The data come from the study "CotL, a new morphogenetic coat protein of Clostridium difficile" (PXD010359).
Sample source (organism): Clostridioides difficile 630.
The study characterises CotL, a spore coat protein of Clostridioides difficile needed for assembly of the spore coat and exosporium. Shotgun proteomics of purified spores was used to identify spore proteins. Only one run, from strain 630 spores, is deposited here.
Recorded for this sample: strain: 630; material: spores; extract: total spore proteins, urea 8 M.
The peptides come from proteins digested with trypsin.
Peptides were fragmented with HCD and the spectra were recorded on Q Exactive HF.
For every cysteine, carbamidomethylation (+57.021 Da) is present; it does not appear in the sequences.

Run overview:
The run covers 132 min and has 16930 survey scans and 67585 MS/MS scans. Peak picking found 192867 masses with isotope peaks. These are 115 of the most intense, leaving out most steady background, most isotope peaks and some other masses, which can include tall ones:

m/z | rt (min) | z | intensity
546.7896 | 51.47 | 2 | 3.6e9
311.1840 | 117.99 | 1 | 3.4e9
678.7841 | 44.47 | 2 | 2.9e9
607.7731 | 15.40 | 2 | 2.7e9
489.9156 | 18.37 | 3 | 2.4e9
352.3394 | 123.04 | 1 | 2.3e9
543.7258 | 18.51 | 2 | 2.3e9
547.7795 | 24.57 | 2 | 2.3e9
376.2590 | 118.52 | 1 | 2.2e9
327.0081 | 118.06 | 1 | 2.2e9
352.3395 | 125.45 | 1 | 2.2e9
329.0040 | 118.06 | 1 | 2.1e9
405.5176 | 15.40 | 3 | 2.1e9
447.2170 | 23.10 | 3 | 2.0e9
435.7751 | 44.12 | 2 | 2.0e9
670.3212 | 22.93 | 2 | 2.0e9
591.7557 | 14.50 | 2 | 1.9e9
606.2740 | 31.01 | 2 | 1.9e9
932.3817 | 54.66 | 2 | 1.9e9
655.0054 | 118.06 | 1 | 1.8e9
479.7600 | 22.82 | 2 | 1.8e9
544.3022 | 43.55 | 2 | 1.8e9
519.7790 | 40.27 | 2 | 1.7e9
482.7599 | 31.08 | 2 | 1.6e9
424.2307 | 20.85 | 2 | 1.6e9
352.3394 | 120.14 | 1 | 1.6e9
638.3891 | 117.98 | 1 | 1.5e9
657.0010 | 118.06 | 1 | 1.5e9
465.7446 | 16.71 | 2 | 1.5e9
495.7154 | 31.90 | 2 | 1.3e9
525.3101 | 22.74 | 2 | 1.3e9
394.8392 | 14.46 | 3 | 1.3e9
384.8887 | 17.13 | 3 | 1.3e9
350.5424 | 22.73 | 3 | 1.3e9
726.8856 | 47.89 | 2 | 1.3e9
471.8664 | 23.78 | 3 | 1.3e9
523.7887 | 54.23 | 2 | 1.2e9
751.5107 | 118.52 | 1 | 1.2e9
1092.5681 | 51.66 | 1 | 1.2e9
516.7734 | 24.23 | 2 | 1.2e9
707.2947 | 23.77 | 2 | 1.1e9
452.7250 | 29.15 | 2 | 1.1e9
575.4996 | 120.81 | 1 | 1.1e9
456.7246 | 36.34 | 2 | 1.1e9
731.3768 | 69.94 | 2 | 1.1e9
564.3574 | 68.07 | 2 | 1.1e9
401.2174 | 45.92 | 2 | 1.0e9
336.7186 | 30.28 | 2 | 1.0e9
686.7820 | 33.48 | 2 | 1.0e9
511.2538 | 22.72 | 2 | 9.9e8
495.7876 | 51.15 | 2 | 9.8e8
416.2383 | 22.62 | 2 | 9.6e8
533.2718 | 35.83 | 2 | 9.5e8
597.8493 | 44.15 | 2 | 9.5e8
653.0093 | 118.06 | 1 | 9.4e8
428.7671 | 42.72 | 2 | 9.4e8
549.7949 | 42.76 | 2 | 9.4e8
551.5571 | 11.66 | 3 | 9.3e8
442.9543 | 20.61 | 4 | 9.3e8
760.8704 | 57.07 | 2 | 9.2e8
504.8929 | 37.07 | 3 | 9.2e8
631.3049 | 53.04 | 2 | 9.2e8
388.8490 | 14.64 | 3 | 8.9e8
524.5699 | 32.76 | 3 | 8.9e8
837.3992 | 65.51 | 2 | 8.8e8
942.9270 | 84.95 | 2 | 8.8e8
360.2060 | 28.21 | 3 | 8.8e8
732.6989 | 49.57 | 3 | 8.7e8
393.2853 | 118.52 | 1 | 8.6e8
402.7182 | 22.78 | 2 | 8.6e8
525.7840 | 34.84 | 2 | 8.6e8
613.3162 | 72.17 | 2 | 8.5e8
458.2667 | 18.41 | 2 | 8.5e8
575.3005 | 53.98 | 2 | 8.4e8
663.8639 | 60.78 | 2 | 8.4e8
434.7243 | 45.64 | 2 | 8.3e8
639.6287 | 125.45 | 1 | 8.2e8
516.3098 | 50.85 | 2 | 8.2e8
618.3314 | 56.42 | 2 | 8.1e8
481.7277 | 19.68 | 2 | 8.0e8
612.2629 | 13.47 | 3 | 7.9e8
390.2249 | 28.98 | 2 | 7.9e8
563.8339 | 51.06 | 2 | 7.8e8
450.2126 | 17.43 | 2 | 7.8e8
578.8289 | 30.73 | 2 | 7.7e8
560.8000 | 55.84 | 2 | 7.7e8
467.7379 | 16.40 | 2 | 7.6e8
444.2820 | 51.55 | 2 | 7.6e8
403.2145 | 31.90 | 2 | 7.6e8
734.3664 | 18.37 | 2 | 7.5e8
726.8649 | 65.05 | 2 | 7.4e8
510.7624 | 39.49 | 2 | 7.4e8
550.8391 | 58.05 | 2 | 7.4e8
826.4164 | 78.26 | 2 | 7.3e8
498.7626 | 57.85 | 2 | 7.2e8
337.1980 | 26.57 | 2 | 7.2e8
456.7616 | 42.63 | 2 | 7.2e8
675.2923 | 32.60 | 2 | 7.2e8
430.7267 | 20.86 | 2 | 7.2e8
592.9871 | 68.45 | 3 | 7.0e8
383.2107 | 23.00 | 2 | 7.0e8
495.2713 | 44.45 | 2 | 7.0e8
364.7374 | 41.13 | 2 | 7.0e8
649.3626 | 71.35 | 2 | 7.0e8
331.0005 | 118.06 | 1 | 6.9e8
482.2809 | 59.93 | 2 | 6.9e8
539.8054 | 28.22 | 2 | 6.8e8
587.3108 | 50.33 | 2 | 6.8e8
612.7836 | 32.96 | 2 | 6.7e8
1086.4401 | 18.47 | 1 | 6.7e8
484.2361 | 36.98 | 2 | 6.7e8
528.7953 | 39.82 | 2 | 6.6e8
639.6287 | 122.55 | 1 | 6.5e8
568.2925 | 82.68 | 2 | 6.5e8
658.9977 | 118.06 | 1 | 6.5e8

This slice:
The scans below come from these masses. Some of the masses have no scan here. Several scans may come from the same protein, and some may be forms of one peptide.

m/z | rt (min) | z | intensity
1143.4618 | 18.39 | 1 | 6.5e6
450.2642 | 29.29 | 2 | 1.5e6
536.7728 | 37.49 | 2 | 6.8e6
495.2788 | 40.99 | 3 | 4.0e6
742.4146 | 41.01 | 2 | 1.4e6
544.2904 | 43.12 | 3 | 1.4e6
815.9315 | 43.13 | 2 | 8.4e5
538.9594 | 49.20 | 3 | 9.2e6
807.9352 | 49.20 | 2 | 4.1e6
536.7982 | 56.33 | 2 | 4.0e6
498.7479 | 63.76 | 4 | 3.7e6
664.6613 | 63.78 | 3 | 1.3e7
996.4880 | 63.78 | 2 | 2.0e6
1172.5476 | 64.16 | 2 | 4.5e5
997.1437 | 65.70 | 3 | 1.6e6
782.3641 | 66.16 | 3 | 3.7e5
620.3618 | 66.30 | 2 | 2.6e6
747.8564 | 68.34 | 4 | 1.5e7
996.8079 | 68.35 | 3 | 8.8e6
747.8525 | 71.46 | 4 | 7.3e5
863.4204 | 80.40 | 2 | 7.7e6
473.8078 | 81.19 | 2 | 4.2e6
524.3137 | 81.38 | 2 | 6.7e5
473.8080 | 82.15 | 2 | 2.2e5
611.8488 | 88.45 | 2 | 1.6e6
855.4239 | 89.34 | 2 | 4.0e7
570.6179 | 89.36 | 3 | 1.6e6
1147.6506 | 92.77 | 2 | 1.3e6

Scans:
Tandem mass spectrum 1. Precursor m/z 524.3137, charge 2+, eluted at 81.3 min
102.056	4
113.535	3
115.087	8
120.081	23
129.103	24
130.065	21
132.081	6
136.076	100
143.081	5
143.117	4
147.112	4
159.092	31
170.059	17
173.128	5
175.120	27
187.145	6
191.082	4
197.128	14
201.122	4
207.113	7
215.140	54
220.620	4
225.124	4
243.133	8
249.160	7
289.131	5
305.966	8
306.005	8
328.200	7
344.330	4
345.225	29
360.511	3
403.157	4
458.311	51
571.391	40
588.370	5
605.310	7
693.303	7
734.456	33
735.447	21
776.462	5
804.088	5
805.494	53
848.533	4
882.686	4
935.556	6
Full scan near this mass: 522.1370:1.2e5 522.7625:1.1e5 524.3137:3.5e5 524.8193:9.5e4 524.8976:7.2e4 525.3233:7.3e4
Leading candidate: ELAYLLGIR, probability 99%
Fragment matches: {"a1": 102.056, "immonium Y": 136.076, "y1": 175.120, "a2": 215.140, "b2-H2O": 225.124, "b2": 243.133, "y3-NH3": 328.200, "y3": 345.225, "y4": 458.311, "y5": 571.391, "y6": 734.456, "y7": 805.494}

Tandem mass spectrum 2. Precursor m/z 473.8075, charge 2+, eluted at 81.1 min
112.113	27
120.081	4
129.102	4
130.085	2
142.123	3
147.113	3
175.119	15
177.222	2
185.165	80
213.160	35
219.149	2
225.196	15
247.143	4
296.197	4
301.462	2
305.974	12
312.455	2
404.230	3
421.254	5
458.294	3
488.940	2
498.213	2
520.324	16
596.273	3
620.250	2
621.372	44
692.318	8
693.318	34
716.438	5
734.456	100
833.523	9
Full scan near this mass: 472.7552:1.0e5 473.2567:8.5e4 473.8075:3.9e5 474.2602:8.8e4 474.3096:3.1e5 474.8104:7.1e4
Leading candidate: LVLTVFVR, probability 99%
Fragment matches: {"immonium F": 120.081, "y1": 175.119, "a2": 185.165, "b2": 213.160, "internal-VF-CO": 219.149, "internal-VF": 247.143, "y3-NH3": 404.230, "y3": 421.254, "y4": 520.324, "y5": 621.372, "y6-H2O": 716.438, "y6": 734.456, "y7": 833.523}

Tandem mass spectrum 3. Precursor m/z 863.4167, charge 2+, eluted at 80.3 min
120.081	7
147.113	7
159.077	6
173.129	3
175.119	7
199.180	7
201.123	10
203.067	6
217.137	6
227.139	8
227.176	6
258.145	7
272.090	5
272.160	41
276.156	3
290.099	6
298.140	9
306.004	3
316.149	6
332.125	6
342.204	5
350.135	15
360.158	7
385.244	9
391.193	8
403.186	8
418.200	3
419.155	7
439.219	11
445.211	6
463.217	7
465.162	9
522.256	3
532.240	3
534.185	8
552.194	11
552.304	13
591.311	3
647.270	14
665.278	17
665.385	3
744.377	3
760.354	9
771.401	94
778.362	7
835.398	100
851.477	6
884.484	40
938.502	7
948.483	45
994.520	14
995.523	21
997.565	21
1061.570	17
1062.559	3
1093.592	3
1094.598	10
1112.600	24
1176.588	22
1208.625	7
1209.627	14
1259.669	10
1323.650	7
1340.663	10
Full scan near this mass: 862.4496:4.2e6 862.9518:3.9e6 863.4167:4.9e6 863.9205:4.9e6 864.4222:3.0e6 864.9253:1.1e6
Leading candidate: LSDSFDILPM(ox)TVSER, probability 90%
Fragment matches: {"immonium F": 120.081, "a2": 173.129, "y1": 175.119, "b2": 201.123, "internal-SDS-H2O": 272.090, "internal-SDS": 290.099, "b3-H2O": 298.140, "b3": 316.149, "internal-DSF-H2O": 332.125, "internal-DIL": 342.204, "internal-DSF": 350.135, "y3": 391.193, "b4": 403.186, "y7 2+": 418.200, "internal-PM(ox)TV": 445.211, "internal-SFDI": 463.217, "internal-DSFD": 465.162, "b5-H2O": 532.240, "y5": 591.311, "b6-H2O": 647.270, "b6": 665.278, "b7-H2O": 760.354, "y7-CH4SO": 771.401, "b7": 778.362, "y7": 835.398, "y8-CH4SO": 884.484, "y8": 948.483, "y9-CH4SO": 997.565, "y9": 1061.570, "y10-CH4SO": 1112.600, "y10": 1176.588, "y11-CH4SO": 1259.669, "y11": 1323.650}
Probably mixed in: SAILMDVGSGQILYEK/2 at m/z 862.45, with y1 147.113, b2 159.077, b3 272.160, y2 276.156, b4 385.244, y3 439.219, y4 552.304, y5 665.385, y9 994.520, y10 1093.592

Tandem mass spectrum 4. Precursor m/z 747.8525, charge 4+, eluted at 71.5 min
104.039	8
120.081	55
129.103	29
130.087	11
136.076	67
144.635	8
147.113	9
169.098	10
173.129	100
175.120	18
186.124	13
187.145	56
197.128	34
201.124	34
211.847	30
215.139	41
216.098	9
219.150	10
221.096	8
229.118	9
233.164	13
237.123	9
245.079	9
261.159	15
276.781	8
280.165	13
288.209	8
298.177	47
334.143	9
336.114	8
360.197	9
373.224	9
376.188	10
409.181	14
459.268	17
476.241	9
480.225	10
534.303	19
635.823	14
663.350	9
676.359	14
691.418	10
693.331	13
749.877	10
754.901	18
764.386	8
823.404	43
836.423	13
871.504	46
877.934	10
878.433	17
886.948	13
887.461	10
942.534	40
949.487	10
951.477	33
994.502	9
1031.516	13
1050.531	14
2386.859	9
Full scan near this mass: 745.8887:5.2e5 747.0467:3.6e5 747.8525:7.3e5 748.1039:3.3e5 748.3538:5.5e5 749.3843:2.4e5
Leading candidate: SIDEEN(deam)KDPNSIFLDGYVCKEPVYR, probability 45%; else SIDEENKDPN(deam)SIFLDGYVCKEPVYR, probability 40%; else anything else, probability 15%
Fragment matches, assuming the first: {"immonium F": 120.081, "immonium Y": 136.076, "a2": 173.129, "y1": 175.120, "b2": 201.124, "internal-FLD": 376.188, "b7 2+": 409.181, "y7 2+": 476.241, "y4": 534.303, "y10 2+": 635.823, "y5": 663.350, "y11 2+": 693.331, "y12 2+": 749.877, "y13 2+": 823.404, "y7": 951.477, "y8": 1050.531}

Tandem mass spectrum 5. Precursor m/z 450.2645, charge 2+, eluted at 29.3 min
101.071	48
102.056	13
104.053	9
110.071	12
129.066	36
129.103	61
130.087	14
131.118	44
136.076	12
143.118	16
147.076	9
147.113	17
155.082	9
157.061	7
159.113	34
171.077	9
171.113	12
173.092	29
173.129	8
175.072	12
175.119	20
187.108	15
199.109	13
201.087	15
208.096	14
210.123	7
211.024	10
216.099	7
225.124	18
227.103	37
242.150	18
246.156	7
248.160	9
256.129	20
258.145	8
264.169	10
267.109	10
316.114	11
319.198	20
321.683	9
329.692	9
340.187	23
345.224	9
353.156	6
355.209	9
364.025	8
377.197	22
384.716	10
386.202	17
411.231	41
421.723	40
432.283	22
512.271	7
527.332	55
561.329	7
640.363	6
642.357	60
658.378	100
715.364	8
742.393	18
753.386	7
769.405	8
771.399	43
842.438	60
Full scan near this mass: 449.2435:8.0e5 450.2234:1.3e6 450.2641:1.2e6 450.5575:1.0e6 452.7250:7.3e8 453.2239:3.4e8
Leading candidate: IQPEIATK, probability 98%
Fragment matches: {"immonium Q": 101.071, "immonium E": 102.056, "y1-H2O": 129.103, "y1-NH3": 130.087, "y1": 147.113, "b2-NH3": 225.124, "b2": 242.150, "y2": 248.160, "y3": 319.198, "y6 2+": 329.692, "internal-PEI": 340.187, "y7-H2O 2+": 384.716, "y4": 432.283, "internal-PEIAT": 512.271, "y5": 561.329, "y6-H2O": 640.363, "y6": 658.378, "y7-NH3": 769.405}

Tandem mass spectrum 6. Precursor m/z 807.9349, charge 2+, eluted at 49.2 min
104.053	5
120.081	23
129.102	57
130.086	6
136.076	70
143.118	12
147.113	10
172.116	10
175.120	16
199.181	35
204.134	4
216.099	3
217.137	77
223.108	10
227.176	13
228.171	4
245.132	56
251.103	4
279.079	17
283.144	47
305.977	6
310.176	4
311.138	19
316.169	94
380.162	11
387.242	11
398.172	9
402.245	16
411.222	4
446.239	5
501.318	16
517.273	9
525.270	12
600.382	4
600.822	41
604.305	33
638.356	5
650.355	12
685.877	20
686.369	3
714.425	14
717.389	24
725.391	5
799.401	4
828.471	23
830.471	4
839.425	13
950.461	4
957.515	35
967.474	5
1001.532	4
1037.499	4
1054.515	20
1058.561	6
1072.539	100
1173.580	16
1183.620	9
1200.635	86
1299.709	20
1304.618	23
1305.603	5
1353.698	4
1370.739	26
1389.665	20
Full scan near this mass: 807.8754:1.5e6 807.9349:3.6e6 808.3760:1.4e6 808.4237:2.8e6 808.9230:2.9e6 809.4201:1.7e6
Leading candidate: MIAVKDENNVVNLR, probability 99%
Fragment matches: {"immonium M": 104.053, "y1": 175.120, "a2": 217.137, "internal-VK": 228.171, "b2": 245.132, "b3": 316.169, "y3": 402.245, "y4": 501.318, "y5": 600.382, "y10 2+": 600.822, "y11 2+": 650.355, "y12 2+": 685.877, "y6": 714.425, "y7": 828.471, "y8": 957.515, "y9": 1072.539, "y10-NH3": 1183.620, "y10": 1200.635, "y11": 1299.709, "y12": 1370.739}

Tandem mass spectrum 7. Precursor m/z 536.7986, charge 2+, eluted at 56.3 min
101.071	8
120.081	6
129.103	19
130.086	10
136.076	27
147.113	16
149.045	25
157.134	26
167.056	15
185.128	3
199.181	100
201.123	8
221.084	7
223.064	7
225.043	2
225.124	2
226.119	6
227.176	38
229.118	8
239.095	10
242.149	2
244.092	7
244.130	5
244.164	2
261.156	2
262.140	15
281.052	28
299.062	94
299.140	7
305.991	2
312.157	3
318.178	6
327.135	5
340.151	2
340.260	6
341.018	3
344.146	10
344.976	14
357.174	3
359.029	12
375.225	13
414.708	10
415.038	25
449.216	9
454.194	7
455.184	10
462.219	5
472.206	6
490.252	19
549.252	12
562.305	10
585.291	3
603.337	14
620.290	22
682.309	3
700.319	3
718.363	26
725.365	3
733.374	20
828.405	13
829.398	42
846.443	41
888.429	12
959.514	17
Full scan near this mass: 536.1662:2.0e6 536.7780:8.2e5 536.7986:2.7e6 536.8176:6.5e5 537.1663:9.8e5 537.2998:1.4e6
Leading candidate: LLQDIDLDK, probability 99%
Fragment matches: {"immonium Q": 101.071, "y1-H2O": 129.103, "y1-NH3": 130.086, "y1": 147.113, "a2": 199.181, "b2": 227.176, "y2-H2O": 244.130, "y2": 262.140, "internal-DID": 344.146, "y3": 375.225, "y7-H2O 2+": 414.708, "internal-QDID": 472.206, "y4": 490.252, "y5": 603.337, "y6": 718.363, "y7-H2O": 828.405, "y7-NH3": 829.398, "y8": 959.514}
Probably mixed in: AIYYLMGNK/2 at m/z 536.78, with b2 185.128, y2 261.156, y3 318.178, y4 449.216, y5 562.305, y6 725.365, y7 888.429

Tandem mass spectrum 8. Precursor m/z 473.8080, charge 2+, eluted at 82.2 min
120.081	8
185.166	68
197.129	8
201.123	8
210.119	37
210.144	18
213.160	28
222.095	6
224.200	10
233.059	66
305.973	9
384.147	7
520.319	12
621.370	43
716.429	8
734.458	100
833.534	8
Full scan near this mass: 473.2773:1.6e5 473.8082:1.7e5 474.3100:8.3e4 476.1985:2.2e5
Same precursor as scan 2. Recurring here: scan 2's b2, y4, y5, y6 and y7.
Leading candidate: LVLTVFVR, probability 99%
Fragment matches: {"immonium F": 120.081, "a2": 185.166, "internal-TV": 201.123, "b2": 213.160, "y4": 520.319, "y5": 621.370, "y6": 734.458, "y7": 833.534}

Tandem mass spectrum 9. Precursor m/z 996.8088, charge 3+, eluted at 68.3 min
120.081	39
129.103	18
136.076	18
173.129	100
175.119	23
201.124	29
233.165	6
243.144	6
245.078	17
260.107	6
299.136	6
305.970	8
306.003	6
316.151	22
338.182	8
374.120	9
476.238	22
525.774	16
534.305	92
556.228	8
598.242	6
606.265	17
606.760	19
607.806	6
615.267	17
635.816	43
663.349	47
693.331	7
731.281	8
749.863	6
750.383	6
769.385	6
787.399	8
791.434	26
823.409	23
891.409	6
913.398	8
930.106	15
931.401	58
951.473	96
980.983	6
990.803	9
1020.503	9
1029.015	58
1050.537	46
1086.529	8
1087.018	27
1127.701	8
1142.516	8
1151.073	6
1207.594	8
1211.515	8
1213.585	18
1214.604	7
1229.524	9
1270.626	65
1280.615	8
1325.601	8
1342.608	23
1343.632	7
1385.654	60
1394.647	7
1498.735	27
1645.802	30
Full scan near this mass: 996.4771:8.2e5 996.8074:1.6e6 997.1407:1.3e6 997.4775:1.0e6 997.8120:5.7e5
Leading candidate: SIDEENKDPNSIFLDGYVCKEPVYR at M+1, probability 99%
Fragment matches: {"immonium F": 120.081, "immonium Y": 136.076, "a2": 173.129, "y1": 175.119, "b2": 201.124, "internal-NK": 243.144, "internal-DE": 245.078, "internal-VC": 260.107, "internal-PNS": 299.136, "b3": 316.151, "y2": 338.182, "internal-DEE": 374.120, "y7 2+": 476.238, "y8 2+": 525.774, "y4": 534.305, "b5-H2O": 556.228, "b11-H2O 2+": 606.265, "b11-NH3 2+": 606.760, "b11 2+": 615.267, "y10 2+": 635.816, "y5": 663.349, "y11 2+": 693.331, "y12 2+": 749.863, "y6": 791.434, "y13 2+": 823.409, "b8-H2O": 913.398, "b8": 931.401, "y7": 951.473, "parent-NH3 3+": 990.803, "y17-NH3 2+": 1020.503, "y17 2+": 1029.015, "y8": 1050.537, "y18 2+": 1086.529, "y20 2+": 1207.594, "b11-H2O": 1211.515, "b11": 1229.524, "y10": 1270.626, "b12": 1342.608, "y11": 1385.654, "y12": 1498.735, "y13": 1645.802}

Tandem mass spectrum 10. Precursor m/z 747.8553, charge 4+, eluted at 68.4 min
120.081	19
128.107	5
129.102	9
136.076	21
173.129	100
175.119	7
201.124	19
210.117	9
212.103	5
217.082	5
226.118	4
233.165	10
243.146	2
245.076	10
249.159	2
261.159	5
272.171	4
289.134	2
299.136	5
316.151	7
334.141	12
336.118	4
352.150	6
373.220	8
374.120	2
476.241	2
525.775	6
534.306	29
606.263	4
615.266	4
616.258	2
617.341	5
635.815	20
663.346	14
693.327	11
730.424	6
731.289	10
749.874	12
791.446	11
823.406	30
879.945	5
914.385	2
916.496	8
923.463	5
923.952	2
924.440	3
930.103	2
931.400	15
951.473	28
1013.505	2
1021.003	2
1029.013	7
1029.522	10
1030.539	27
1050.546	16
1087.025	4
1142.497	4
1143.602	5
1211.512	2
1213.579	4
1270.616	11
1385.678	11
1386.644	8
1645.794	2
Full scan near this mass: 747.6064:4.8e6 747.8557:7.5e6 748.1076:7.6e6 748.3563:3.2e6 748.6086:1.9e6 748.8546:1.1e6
Leading candidate: SIDEENKDPNSIFLDGYVCKEPVYR at M+1, probability 90%
Fragment matches: {"immonium F": 120.081, "immonium Y": 136.076, "a2": 173.129, "y1": 175.119, "b2": 201.124, "internal-PN": 212.103, "internal-DE-CO": 217.082, "internal-IF-CO": 233.165, "internal-NK": 243.146, "internal-DE": 245.076, "internal-IF": 261.159, "internal-CK": 289.134, "internal-PNS": 299.136, "b3": 316.151, "internal-DGY": 336.118, "internal-DEE": 374.120, "y7 2+": 476.241, "y8 2+": 525.775, "y4": 534.306, "b11-H2O 2+": 606.263, "b11 2+": 615.266, "y10 2+": 635.815, "y5": 663.346, "y11 2+": 693.327, "y12 2+": 749.874, "y6": 791.446, "y13 2+": 823.406, "y14 2+": 879.945, "b8-NH3": 914.385, "y15 2+": 923.463, "b8": 931.400, "y7": 951.473, "y17 2+": 1029.013, "y17 2+ iso1": 1029.522, "y8": 1050.546, "b10": 1142.497, "b11-H2O": 1211.512, "y10": 1270.616, "y13": 1645.794}

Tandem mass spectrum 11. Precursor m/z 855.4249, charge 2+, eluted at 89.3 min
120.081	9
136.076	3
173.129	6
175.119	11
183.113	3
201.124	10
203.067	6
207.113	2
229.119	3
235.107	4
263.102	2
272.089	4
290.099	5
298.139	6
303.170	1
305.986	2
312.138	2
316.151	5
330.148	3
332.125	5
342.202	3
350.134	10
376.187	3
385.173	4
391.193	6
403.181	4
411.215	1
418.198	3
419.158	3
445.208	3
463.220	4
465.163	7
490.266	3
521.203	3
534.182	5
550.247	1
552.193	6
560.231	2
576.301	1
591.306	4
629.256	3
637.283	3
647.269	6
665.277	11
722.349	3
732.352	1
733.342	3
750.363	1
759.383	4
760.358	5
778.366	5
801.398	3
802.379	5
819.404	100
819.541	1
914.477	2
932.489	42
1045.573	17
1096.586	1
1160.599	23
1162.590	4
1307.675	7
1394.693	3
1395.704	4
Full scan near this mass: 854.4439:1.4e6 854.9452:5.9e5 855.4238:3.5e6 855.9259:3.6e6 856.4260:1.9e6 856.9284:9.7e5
Relative to scan 3, this peptide measures about 15.98 Da lighter. The peaks in common include scan 3's b2, b3, b4, b6, b7, y1, y3 and y5. Shifted by that mass: that scan's y7 to 819.404, y8 to 932.489, y9 to 1045.573, y10 to 1160.599, y11 to 1307.675.
Leading candidate: LSDSFDILPMTVSER, probability 99%
Fragment matches: {"immonium F": 120.081, "a2": 173.129, "y1": 175.119, "b2-H2O": 183.113, "b2": 201.124, "internal-SD": 203.067, "internal-SF-CO": 207.113, "internal-DI": 229.119, "internal-SF": 235.107, "internal-FD": 263.102, "internal-SDS-H2O": 272.089, "internal-SDS": 290.099, "b3-H2O": 298.139, "internal-PMT-H2O": 312.138, "b3": 316.151, "internal-PMT": 330.148, "internal-DSF-H2O": 332.125, "internal-DIL": 342.202, "internal-DSF": 350.134, "internal-FDI": 376.187, "b4-H2O": 385.173, "y3": 391.193, "b4": 403.181, "internal-SFDI": 463.220, "internal-DSFD": 465.163, "y4": 490.266, "b5": 550.247, "y5": 591.306, "a6": 637.283, "b6-H2O": 647.269, "b6": 665.277, "y6": 722.349, "a7": 750.363, "b7-H2O": 760.358, "b7": 778.366, "y7-H2O": 801.398, "y7-NH3": 802.379, "y7": 819.404, "y8-H2O": 914.477, "y8": 932.489, "y9": 1045.573, "y10": 1160.599, "y11": 1307.675, "y12": 1394.693, "y12 iso1": 1395.704}

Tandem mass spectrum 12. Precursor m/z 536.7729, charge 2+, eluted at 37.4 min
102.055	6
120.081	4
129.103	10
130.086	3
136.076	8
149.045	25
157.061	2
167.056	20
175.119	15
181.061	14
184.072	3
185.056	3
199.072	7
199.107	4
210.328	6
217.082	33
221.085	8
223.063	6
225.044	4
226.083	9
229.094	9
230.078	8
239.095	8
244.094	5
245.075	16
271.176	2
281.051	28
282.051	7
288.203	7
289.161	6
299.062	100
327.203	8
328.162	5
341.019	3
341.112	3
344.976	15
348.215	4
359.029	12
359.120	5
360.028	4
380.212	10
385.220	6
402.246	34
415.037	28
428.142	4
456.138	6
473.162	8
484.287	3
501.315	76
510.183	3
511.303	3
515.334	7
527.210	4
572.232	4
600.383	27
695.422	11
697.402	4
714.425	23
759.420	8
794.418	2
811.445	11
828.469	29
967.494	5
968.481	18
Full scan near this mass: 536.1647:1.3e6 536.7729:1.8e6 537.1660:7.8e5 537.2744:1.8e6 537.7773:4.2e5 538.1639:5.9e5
Compared with scan 6, this peptide measures about 542.32 Da lighter. Shared peaks include scan 6's y1, y3, y4, y5, y6 and y7.
Leading candidate: DENNVVNLR, probability 99%
Fragment matches: {"immonium E": 102.055, "y1": 175.119, "a2": 217.082, "internal-EN-H2O": 226.083, "internal-NN": 229.094, "internal-EN": 244.094, "b2": 245.075, "y2-NH3": 271.176, "y2": 288.203, "internal-VNL": 327.203, "internal-NNV": 328.162, "b3-H2O": 341.112, "b3": 359.120, "y3-NH3": 385.220, "y3": 402.246, "b4-NH3": 456.138, "b4": 473.162, "y4-NH3": 484.287, "y4": 501.315, "b5": 572.232, "y5": 600.383, "y6-NH3": 697.402, "y6": 714.425, "y7-NH3": 811.445, "y7": 828.469}

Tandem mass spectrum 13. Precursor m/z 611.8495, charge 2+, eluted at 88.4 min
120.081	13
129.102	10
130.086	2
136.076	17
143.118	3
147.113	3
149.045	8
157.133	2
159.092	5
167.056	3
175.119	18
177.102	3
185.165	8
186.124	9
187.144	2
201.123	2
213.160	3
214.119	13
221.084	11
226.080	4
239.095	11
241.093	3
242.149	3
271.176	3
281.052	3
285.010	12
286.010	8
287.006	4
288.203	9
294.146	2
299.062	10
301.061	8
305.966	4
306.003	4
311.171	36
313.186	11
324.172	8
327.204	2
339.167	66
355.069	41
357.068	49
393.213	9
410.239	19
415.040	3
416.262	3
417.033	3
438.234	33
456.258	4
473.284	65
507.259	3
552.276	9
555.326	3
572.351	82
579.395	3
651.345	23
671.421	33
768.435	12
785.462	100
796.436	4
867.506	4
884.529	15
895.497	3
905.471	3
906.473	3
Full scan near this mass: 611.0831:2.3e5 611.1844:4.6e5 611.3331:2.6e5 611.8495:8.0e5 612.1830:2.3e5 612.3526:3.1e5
Leading candidate: (pyro)-QNLVNVVGQLR, probability 99%
Fragment matches: {"y1": 175.119, "internal-LV-CO": 185.165, "internal-VN-CO": 186.124, "internal-LV": 213.160, "internal-VN": 214.119, "b2": 226.080, "internal-QL": 242.149, "y2-NH3": 271.176, "y2": 288.203, "a3": 311.171, "internal-VNV": 313.186, "internal-NLV": 327.204, "b3": 339.167, "a4": 410.239, "y3": 416.262, "b4": 438.234, "y4-NH3": 456.258, "y4": 473.284, "b5": 552.276, "y5-NH3": 555.326, "y5": 572.351, "b6": 651.345, "y6": 671.421, "y7-NH3": 768.435, "y7": 785.462, "y8-NH3": 867.506, "y8": 884.529}

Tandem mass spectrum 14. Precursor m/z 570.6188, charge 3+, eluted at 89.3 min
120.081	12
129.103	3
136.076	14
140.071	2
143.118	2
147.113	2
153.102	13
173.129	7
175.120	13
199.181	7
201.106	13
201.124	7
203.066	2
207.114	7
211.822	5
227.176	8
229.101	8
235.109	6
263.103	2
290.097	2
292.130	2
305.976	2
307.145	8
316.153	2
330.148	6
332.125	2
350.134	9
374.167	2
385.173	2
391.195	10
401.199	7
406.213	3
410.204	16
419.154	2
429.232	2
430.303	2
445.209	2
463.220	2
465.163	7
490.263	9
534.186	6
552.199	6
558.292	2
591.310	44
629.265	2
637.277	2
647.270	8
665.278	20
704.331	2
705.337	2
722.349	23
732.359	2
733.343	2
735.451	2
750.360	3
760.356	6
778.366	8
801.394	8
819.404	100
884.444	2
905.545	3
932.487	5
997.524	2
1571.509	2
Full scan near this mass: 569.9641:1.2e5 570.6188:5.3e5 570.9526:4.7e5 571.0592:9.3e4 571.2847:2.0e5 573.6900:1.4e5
The same neutral mass as scan 11, at another charge and at about the same time. The peaks in common include scan 11's b7, y1, y3, y4, y5, y6, y7 and y8.
Leading candidate: LSDSFDILPMTVSER, probability 99%
Fragment matches: {"immonium F": 120.081, "a2": 173.129, "y1": 175.120, "internal-IL-CO": 199.181, "internal-PM-CO": 201.106, "b2": 201.124, "internal-SD": 203.066, "internal-SF-CO": 207.114, "internal-IL": 227.176, "internal-PM": 229.101, "internal-SF": 235.109, "internal-FD": 263.103, "internal-SDS": 290.097, "b3": 316.153, "internal-PMT": 330.148, "internal-DSF-H2O": 332.125, "internal-DSF": 350.134, "y3-NH3": 374.167, "b4-H2O": 385.173, "y3": 391.195, "y7-H2O 2+": 401.199, "y7 2+": 410.204, "internal-SFDI": 463.220, "internal-DSFD": 465.163, "y4": 490.263, "y5": 591.310, "b6-H2O": 647.270, "b6": 665.278, "y6-H2O": 704.331, "y6": 722.349, "b7-H2O": 760.356, "b7": 778.366, "y7-H2O": 801.394, "y7": 819.404, "y8": 932.487}

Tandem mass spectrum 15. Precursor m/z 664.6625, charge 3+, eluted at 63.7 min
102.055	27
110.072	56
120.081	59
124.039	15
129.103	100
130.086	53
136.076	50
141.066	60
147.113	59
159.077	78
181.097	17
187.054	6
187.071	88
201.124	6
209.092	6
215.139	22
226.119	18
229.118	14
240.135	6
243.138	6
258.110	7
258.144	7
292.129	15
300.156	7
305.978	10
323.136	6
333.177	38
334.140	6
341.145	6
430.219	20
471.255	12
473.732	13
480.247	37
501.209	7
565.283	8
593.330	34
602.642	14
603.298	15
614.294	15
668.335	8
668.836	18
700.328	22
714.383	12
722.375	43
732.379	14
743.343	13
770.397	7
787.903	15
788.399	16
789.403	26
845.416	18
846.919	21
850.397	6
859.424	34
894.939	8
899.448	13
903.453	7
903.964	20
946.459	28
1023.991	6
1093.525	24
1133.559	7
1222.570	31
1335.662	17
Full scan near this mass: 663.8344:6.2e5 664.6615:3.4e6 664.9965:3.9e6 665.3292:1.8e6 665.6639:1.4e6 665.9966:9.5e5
Leading candidate: GELDNKLEFSHEIFGEK, probability 99%
Fragment matches: {"immonium E": 102.055, "immonium H": 110.072, "immonium F": 120.081, "y1-H2O": 129.103, "y1-NH3": 130.086, "y1": 147.113, "a2": 159.077, "b2": 187.071, "internal-LD-CO": 201.124, "internal-LD": 229.118, "y2-H2O": 258.144, "b3": 300.156, "y3": 333.177, "internal-FGE": 334.140, "y7 2+": 430.219, "internal-LDNK": 471.255, "y8 2+": 473.732, "y4": 480.247, "internal-EFSH": 501.209, "y5": 593.330, "y15 3+": 602.642, "y11 2+": 668.335, "b12 2+": 700.328, "y6": 722.375, "y12 2+": 732.379, "b7": 770.397, "y13 2+": 789.403, "y14 2+": 846.919, "b15-NH3 2+": 850.397, "y7": 859.424, "y15-NH3 2+": 894.939, "b8": 899.448, "y15 2+": 903.453, "y8": 946.459, "y9": 1093.525, "b10": 1133.559, "y10": 1222.570, "y11": 1335.662}

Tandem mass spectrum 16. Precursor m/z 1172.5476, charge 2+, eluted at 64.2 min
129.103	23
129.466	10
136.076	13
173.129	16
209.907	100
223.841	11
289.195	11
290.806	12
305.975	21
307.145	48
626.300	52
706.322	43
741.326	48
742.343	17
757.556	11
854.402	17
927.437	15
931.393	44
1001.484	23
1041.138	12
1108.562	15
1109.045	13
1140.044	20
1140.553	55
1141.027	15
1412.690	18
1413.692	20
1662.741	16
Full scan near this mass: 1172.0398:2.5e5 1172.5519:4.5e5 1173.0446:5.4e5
Leading candidate: SIDEENKDPNSIFLDGYVCK at M+1, probability 90%
Fragment matches: {"y1-H2O": 129.103, "immonium Y": 136.076, "a2": 173.129, "y2": 307.145, "y5": 626.300, "y6": 741.326, "y7": 854.402, "b8": 931.393, "y8": 1001.484, "y12": 1412.690, "y12 iso1": 1413.692}

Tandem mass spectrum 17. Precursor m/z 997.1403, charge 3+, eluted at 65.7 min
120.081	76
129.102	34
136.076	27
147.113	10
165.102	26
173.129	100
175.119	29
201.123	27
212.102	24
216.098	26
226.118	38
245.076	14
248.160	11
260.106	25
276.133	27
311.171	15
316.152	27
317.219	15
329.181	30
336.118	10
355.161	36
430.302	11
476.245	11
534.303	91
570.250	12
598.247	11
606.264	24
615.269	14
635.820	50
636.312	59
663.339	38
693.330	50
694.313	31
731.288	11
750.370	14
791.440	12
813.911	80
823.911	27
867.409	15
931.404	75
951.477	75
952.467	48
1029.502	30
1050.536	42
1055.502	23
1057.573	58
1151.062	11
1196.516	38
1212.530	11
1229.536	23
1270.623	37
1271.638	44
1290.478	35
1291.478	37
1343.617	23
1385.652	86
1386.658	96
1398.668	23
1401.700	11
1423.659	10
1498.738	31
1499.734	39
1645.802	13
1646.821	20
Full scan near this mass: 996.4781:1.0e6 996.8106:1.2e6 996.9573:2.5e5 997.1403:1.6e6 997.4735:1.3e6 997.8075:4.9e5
Leading candidate: SIDEENKDPN(deam)SIFLDGYVCKEPVYR at M+1, probability 55%; else SIDEENKDPNSIFLDGYVCKEPVYR at M+2, probability 35%
Fragment matches, assuming the first: {"immonium F": 120.081, "immonium Y": 136.076, "a2": 173.129, "y1": 175.119, "b2": 201.123, "internal-DE": 245.076, "internal-VC": 260.106, "b3": 316.152, "internal-DGY": 336.118, "y7 2+": 476.245, "y4": 534.303, "y10 2+": 635.820, "y5": 663.339, "y11 2+": 693.330, "y6": 791.440, "b8": 931.404, "y7": 951.477, "y17 2+": 1029.502, "y8": 1050.536, "y19 2+": 1151.062, "y10": 1270.623, "y10 iso1": 1271.638, "y11": 1385.652, "y11 iso1": 1386.658, "y12": 1498.738, "y12 iso1": 1499.734, "y13": 1645.802}

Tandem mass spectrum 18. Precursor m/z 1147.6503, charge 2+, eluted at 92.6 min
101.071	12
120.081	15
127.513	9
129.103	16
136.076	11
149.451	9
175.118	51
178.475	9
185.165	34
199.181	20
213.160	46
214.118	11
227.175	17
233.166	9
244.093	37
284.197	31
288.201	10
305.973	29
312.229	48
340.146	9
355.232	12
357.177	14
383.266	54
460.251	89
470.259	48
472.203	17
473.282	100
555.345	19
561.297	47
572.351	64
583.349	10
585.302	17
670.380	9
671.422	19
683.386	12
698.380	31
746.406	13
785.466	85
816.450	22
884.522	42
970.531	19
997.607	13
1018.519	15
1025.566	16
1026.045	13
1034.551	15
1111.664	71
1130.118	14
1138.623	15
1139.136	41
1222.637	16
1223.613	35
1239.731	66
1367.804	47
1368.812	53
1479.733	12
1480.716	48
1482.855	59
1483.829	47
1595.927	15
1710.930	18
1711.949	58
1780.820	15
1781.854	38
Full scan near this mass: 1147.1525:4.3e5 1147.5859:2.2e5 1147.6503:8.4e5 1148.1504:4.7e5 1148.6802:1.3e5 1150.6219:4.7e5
Leading candidate: LLQDIDLDKQNLVNVVGQLR at M+1, probability 99%
Fragment matches: {"immonium Q": 101.071, "y1": 175.118, "internal-LV-CO": 185.165, "a2": 199.181, "internal-LV": 213.160, "internal-VN": 214.118, "b2": 227.175, "internal-QD": 244.093, "y2": 288.201, "b3": 355.232, "internal-LQD": 357.177, "b4": 470.259, "internal-QDID": 472.203, "y4": 473.282, "y5": 572.351, "b5": 583.349, "a6": 670.380, "y6": 671.422, "b6": 698.380, "b13-NH3 2+": 746.406, "y7": 785.466, "y8": 884.522, "y9": 997.607, "y18-NH3 2+": 1025.566, "y10": 1111.664, "parent-NH3 2+": 1138.623, "y11": 1239.731, "y12": 1367.804, "y12 iso1": 1368.812, "y13": 1482.855, "y14": 1595.927, "y15": 1710.930}

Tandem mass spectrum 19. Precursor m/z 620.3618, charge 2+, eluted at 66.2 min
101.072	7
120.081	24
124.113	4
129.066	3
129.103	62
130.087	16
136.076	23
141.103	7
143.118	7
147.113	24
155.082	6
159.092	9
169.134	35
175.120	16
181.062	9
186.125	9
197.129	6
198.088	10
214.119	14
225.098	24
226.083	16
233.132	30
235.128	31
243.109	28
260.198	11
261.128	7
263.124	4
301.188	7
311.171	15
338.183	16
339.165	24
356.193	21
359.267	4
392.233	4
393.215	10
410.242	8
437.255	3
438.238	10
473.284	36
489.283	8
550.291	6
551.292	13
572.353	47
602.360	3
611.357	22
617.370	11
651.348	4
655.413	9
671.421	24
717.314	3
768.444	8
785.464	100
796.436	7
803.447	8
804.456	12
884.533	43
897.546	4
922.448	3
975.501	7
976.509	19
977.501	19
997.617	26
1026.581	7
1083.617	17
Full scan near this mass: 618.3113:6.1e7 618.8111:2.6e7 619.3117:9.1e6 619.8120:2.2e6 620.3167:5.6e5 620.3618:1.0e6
Against scan 13, the neutral mass is about 17.02 Da heavier. Recurring here: scan 13's y1, y4, y5, y6, y7 and y8. Moved by the same mass: scan 13's b2 to 243.109, b3 to 356.193.
Leading candidate: QNLVNVVGQLR, probability 99%
Fragment matches: {"a1": 101.072, "y1": 175.120, "internal-VN-CO": 186.125, "internal-VN": 214.119, "b2-H2O": 225.098, "b2-NH3": 226.083, "b2": 243.109, "b3-H2O": 338.183, "b3-NH3": 339.165, "b3": 356.193, "b4-H2O": 437.255, "b4-NH3": 438.238, "y4": 473.284, "b5-H2O": 551.292, "y5": 572.353, "parent-H2O 2+": 611.357, "b6-NH3": 651.348, "y6": 671.421, "y7-NH3": 768.444, "y7": 785.464, "y8": 884.533, "y9": 997.617}

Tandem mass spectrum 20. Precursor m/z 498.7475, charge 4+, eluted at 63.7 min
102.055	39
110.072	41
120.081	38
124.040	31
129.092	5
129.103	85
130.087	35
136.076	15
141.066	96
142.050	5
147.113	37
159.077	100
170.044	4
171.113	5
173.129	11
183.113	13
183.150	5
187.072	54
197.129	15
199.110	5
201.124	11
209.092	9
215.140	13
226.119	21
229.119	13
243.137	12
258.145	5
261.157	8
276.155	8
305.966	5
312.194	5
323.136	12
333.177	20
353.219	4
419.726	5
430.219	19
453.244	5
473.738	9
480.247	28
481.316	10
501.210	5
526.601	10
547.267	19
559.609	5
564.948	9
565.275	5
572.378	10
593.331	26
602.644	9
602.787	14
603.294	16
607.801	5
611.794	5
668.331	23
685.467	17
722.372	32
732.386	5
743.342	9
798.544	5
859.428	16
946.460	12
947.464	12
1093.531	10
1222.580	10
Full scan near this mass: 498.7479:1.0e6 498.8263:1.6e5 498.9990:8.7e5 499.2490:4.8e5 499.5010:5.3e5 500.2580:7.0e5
The same neutral mass as scan 15, in a different charge state and at about the same time. The peaks in common include that scan's y7 2+, y8, y8 2+, y9, y10, y11 2+, y12 2+ and y15 3+.
Leading candidate: GELDNKLEFSHEIFGEK, probability 99%
Fragment matches: {"immonium E": 102.055, "immonium H": 110.072, "immonium F": 120.081, "y1-H2O": 129.103, "y1-NH3": 130.087, "y1": 147.113, "a2": 159.077, "b2": 187.072, "internal-LD-CO": 201.124, "internal-LD": 229.119, "y2-H2O": 258.145, "y2": 276.155, "y3": 333.177, "y7 2+": 430.219, "y8 2+": 473.738, "y4": 480.247, "internal-EFSH": 501.210, "y13 3+": 526.601, "y9 2+": 547.267, "y14 3+": 564.948, "y5": 593.331, "y15 3+": 602.644, "y10-H2O 2+": 602.787, "y10-H2O 2+ iso1": 603.294, "y10 2+": 611.794, "y11 2+": 668.331, "y6": 722.372, "y12 2+": 732.386, "y7": 859.428, "y8": 946.460, "y8 iso1": 947.464, "y9": 1093.531, "y10": 1222.580}

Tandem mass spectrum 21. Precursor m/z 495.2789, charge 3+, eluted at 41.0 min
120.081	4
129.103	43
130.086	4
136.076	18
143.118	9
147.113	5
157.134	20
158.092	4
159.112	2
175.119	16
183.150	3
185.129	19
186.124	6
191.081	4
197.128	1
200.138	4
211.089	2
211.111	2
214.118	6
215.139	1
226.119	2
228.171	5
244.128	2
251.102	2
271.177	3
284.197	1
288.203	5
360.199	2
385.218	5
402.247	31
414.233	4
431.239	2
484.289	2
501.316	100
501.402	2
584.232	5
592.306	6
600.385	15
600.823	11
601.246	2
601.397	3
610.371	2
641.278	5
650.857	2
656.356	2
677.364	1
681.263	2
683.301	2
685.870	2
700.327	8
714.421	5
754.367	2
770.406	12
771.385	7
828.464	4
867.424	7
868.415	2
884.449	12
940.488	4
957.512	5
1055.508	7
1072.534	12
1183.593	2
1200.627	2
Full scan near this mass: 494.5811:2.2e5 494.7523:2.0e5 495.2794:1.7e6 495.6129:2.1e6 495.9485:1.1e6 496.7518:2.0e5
Relative to scan 6, this peptide measures about 131.04 Da lighter. Recurring here: that scan's y5, y6, y7, y8, y9, y10, y10 2+ and y12 2+. Moved by the same mass: scan 6's b3 to 185.129 (b2 here).
Leading candidate: IAVKDENNVVNLR, probability 99%
Fragment matches: {"a2": 157.134, "y1-NH3": 158.092, "y1": 175.119, "b2": 185.129, "internal-NV-CO": 186.124, "internal-NV": 214.118, "internal-VK": 228.171, "internal-KD": 244.128, "y2-NH3": 271.177, "b3": 284.197, "y2": 288.203, "y3-NH3": 385.218, "y3": 402.247, "internal-AVKD": 414.233, "y4-NH3": 484.289, "y4": 501.316, "y10-NH3 2+": 592.306, "y5": 600.385, "y10 2+": 600.823, "b6": 656.356, "y12-NH3 2+": 677.364, "y12 2+": 685.870, "y6": 714.421, "b7": 770.406, "y7": 828.464, "b8-NH3": 867.424, "b8": 884.449, "y8-NH3": 940.488, "y8": 957.512, "y9-NH3": 1055.508, "y9": 1072.534, "y10": 1200.627}

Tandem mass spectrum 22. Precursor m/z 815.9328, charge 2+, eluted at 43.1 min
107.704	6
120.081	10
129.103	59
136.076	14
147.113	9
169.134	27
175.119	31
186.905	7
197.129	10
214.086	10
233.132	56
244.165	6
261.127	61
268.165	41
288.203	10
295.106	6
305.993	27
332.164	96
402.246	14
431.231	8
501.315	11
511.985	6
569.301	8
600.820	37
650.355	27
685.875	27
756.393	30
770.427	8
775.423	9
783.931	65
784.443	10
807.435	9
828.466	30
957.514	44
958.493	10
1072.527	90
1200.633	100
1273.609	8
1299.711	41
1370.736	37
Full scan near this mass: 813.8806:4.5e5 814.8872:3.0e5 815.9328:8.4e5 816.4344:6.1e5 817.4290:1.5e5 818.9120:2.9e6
Relative to scan 6, the neutral mass is about 16.00 Da heavier. Recurring here: scan 6's y7, y8, y10, y10 2+, y11, y11 2+, y12 and y12 2+. Moved by the same mass: that scan's b2 to 261.127, b3 to 332.164.
Leading candidate: M(ox)IAVKDENNVVNLR, probability 99%
Fragment matches: {"y1": 175.119, "b2-CH4SO": 197.129, "a2": 233.132, "b2": 261.127, "b3-CH4SO": 268.165, "y2": 288.203, "b3": 332.164, "y3": 402.246, "b4": 431.231, "y4": 501.315, "y10 2+": 600.820, "y11 2+": 650.355, "y12 2+": 685.875, "parent-CH4SO 2+": 783.931, "y7": 828.466, "y8": 957.514, "y10": 1200.633, "y11": 1299.711, "y12": 1370.736}

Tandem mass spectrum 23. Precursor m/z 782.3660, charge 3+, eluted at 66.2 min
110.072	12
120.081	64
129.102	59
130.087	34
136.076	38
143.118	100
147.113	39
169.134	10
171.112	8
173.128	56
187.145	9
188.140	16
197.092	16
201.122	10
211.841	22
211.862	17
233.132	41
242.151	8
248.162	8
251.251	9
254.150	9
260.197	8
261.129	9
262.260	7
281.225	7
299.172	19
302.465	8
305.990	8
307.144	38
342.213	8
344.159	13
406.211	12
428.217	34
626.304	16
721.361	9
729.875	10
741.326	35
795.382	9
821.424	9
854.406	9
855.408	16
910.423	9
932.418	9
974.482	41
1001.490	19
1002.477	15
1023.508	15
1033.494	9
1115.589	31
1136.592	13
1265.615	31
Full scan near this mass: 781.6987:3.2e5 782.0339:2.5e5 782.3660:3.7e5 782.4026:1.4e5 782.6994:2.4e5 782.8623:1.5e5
Leading candidate: SIDEENKDPNSIFLDGYVCK at M+2, probability 85%; else anything else, probability 15%
Fragment matches: {"immonium F": 120.081, "y1-H2O": 129.102, "y1-NH3": 130.087, "immonium Y": 136.076, "y1": 147.113, "a2": 173.128, "b2": 201.122, "y2": 307.144, "y3": 406.211, "y5": 626.304, "y6": 741.326, "y7": 854.406, "y7 iso1": 855.408, "y8": 1001.490}

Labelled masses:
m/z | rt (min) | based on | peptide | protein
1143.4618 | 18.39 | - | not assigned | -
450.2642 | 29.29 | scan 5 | IQPEIATK | effR
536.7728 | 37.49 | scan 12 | DENNVVNLR | ssb
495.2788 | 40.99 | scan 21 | IAVKDENNVVNLR | ssb
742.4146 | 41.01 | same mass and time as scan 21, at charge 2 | IAVKDENNVVNLR | ssb
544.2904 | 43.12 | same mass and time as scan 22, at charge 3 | M(ox)IAVKDENNVVNLR | ssb
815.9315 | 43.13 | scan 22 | M(ox)IAVKDENNVVNLR | ssb
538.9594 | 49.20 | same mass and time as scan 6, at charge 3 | MIAVKDENNVVNLR | ssb
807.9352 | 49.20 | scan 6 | MIAVKDENNVVNLR | ssb
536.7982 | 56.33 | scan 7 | LLQDIDLDK | ssb
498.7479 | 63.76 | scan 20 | GELDNKLEFSHEIFGEK | ssb
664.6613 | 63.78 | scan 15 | GELDNKLEFSHEIFGEK | ssb
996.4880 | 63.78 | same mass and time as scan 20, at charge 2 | GELDNKLEFSHEIFGEK | ssb
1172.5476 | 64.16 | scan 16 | SIDEENKDPNSIFLDGYVCK at M+1 | ssb
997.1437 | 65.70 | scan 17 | SIDEENKDPN(deam)SIFLDGYVCKEPVYR at M+1 (uncertain) | ssb
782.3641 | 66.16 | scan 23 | SIDEENKDPNSIFLDGYVCK at M+2 | ssb
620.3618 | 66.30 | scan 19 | QNLVNVVGQLR | ssb
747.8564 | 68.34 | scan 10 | SIDEENKDPNSIFLDGYVCKEPVYR at M+1 | ssb
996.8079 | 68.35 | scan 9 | SIDEENKDPNSIFLDGYVCKEPVYR at M+1 | ssb
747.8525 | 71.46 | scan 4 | SIDEEN(deam)KDPNSIFLDGYVCKEPVYR (uncertain) | ssb
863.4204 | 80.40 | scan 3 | LSDSFDILPM(ox)TVSER | ssb
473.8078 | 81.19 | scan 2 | LVLTVFVR | ssb
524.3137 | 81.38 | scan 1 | ELAYLLGIR | effR
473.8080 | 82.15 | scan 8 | LVLTVFVR | ssb
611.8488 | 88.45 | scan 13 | (pyro)-QNLVNVVGQLR | ssb
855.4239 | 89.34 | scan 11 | LSDSFDILPMTVSER | ssb
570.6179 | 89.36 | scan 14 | LSDSFDILPMTVSER | ssb
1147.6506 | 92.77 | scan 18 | LLQDIDLDKQNLVNVVGQLR at M+1 | ssb

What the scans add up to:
- Scans 1 and 5: 2 peptides of Transcriptional regulator, MarR family (effR, Q187W6). These scans cover residues 49-65 of its 217 residues.
- Scans 2, 3, 4, 6, 7, 8, 9, 10, 11, 12, 13, 14, 15, 16, 17, 18, 19, 20, 21, 22 and 23: 11 peptides of Single-stranded DNA-binding protein (ssb, Q17ZY1). These scans cover residues 1-31, 42-76, 88-95 and 99-123 of its 211 residues.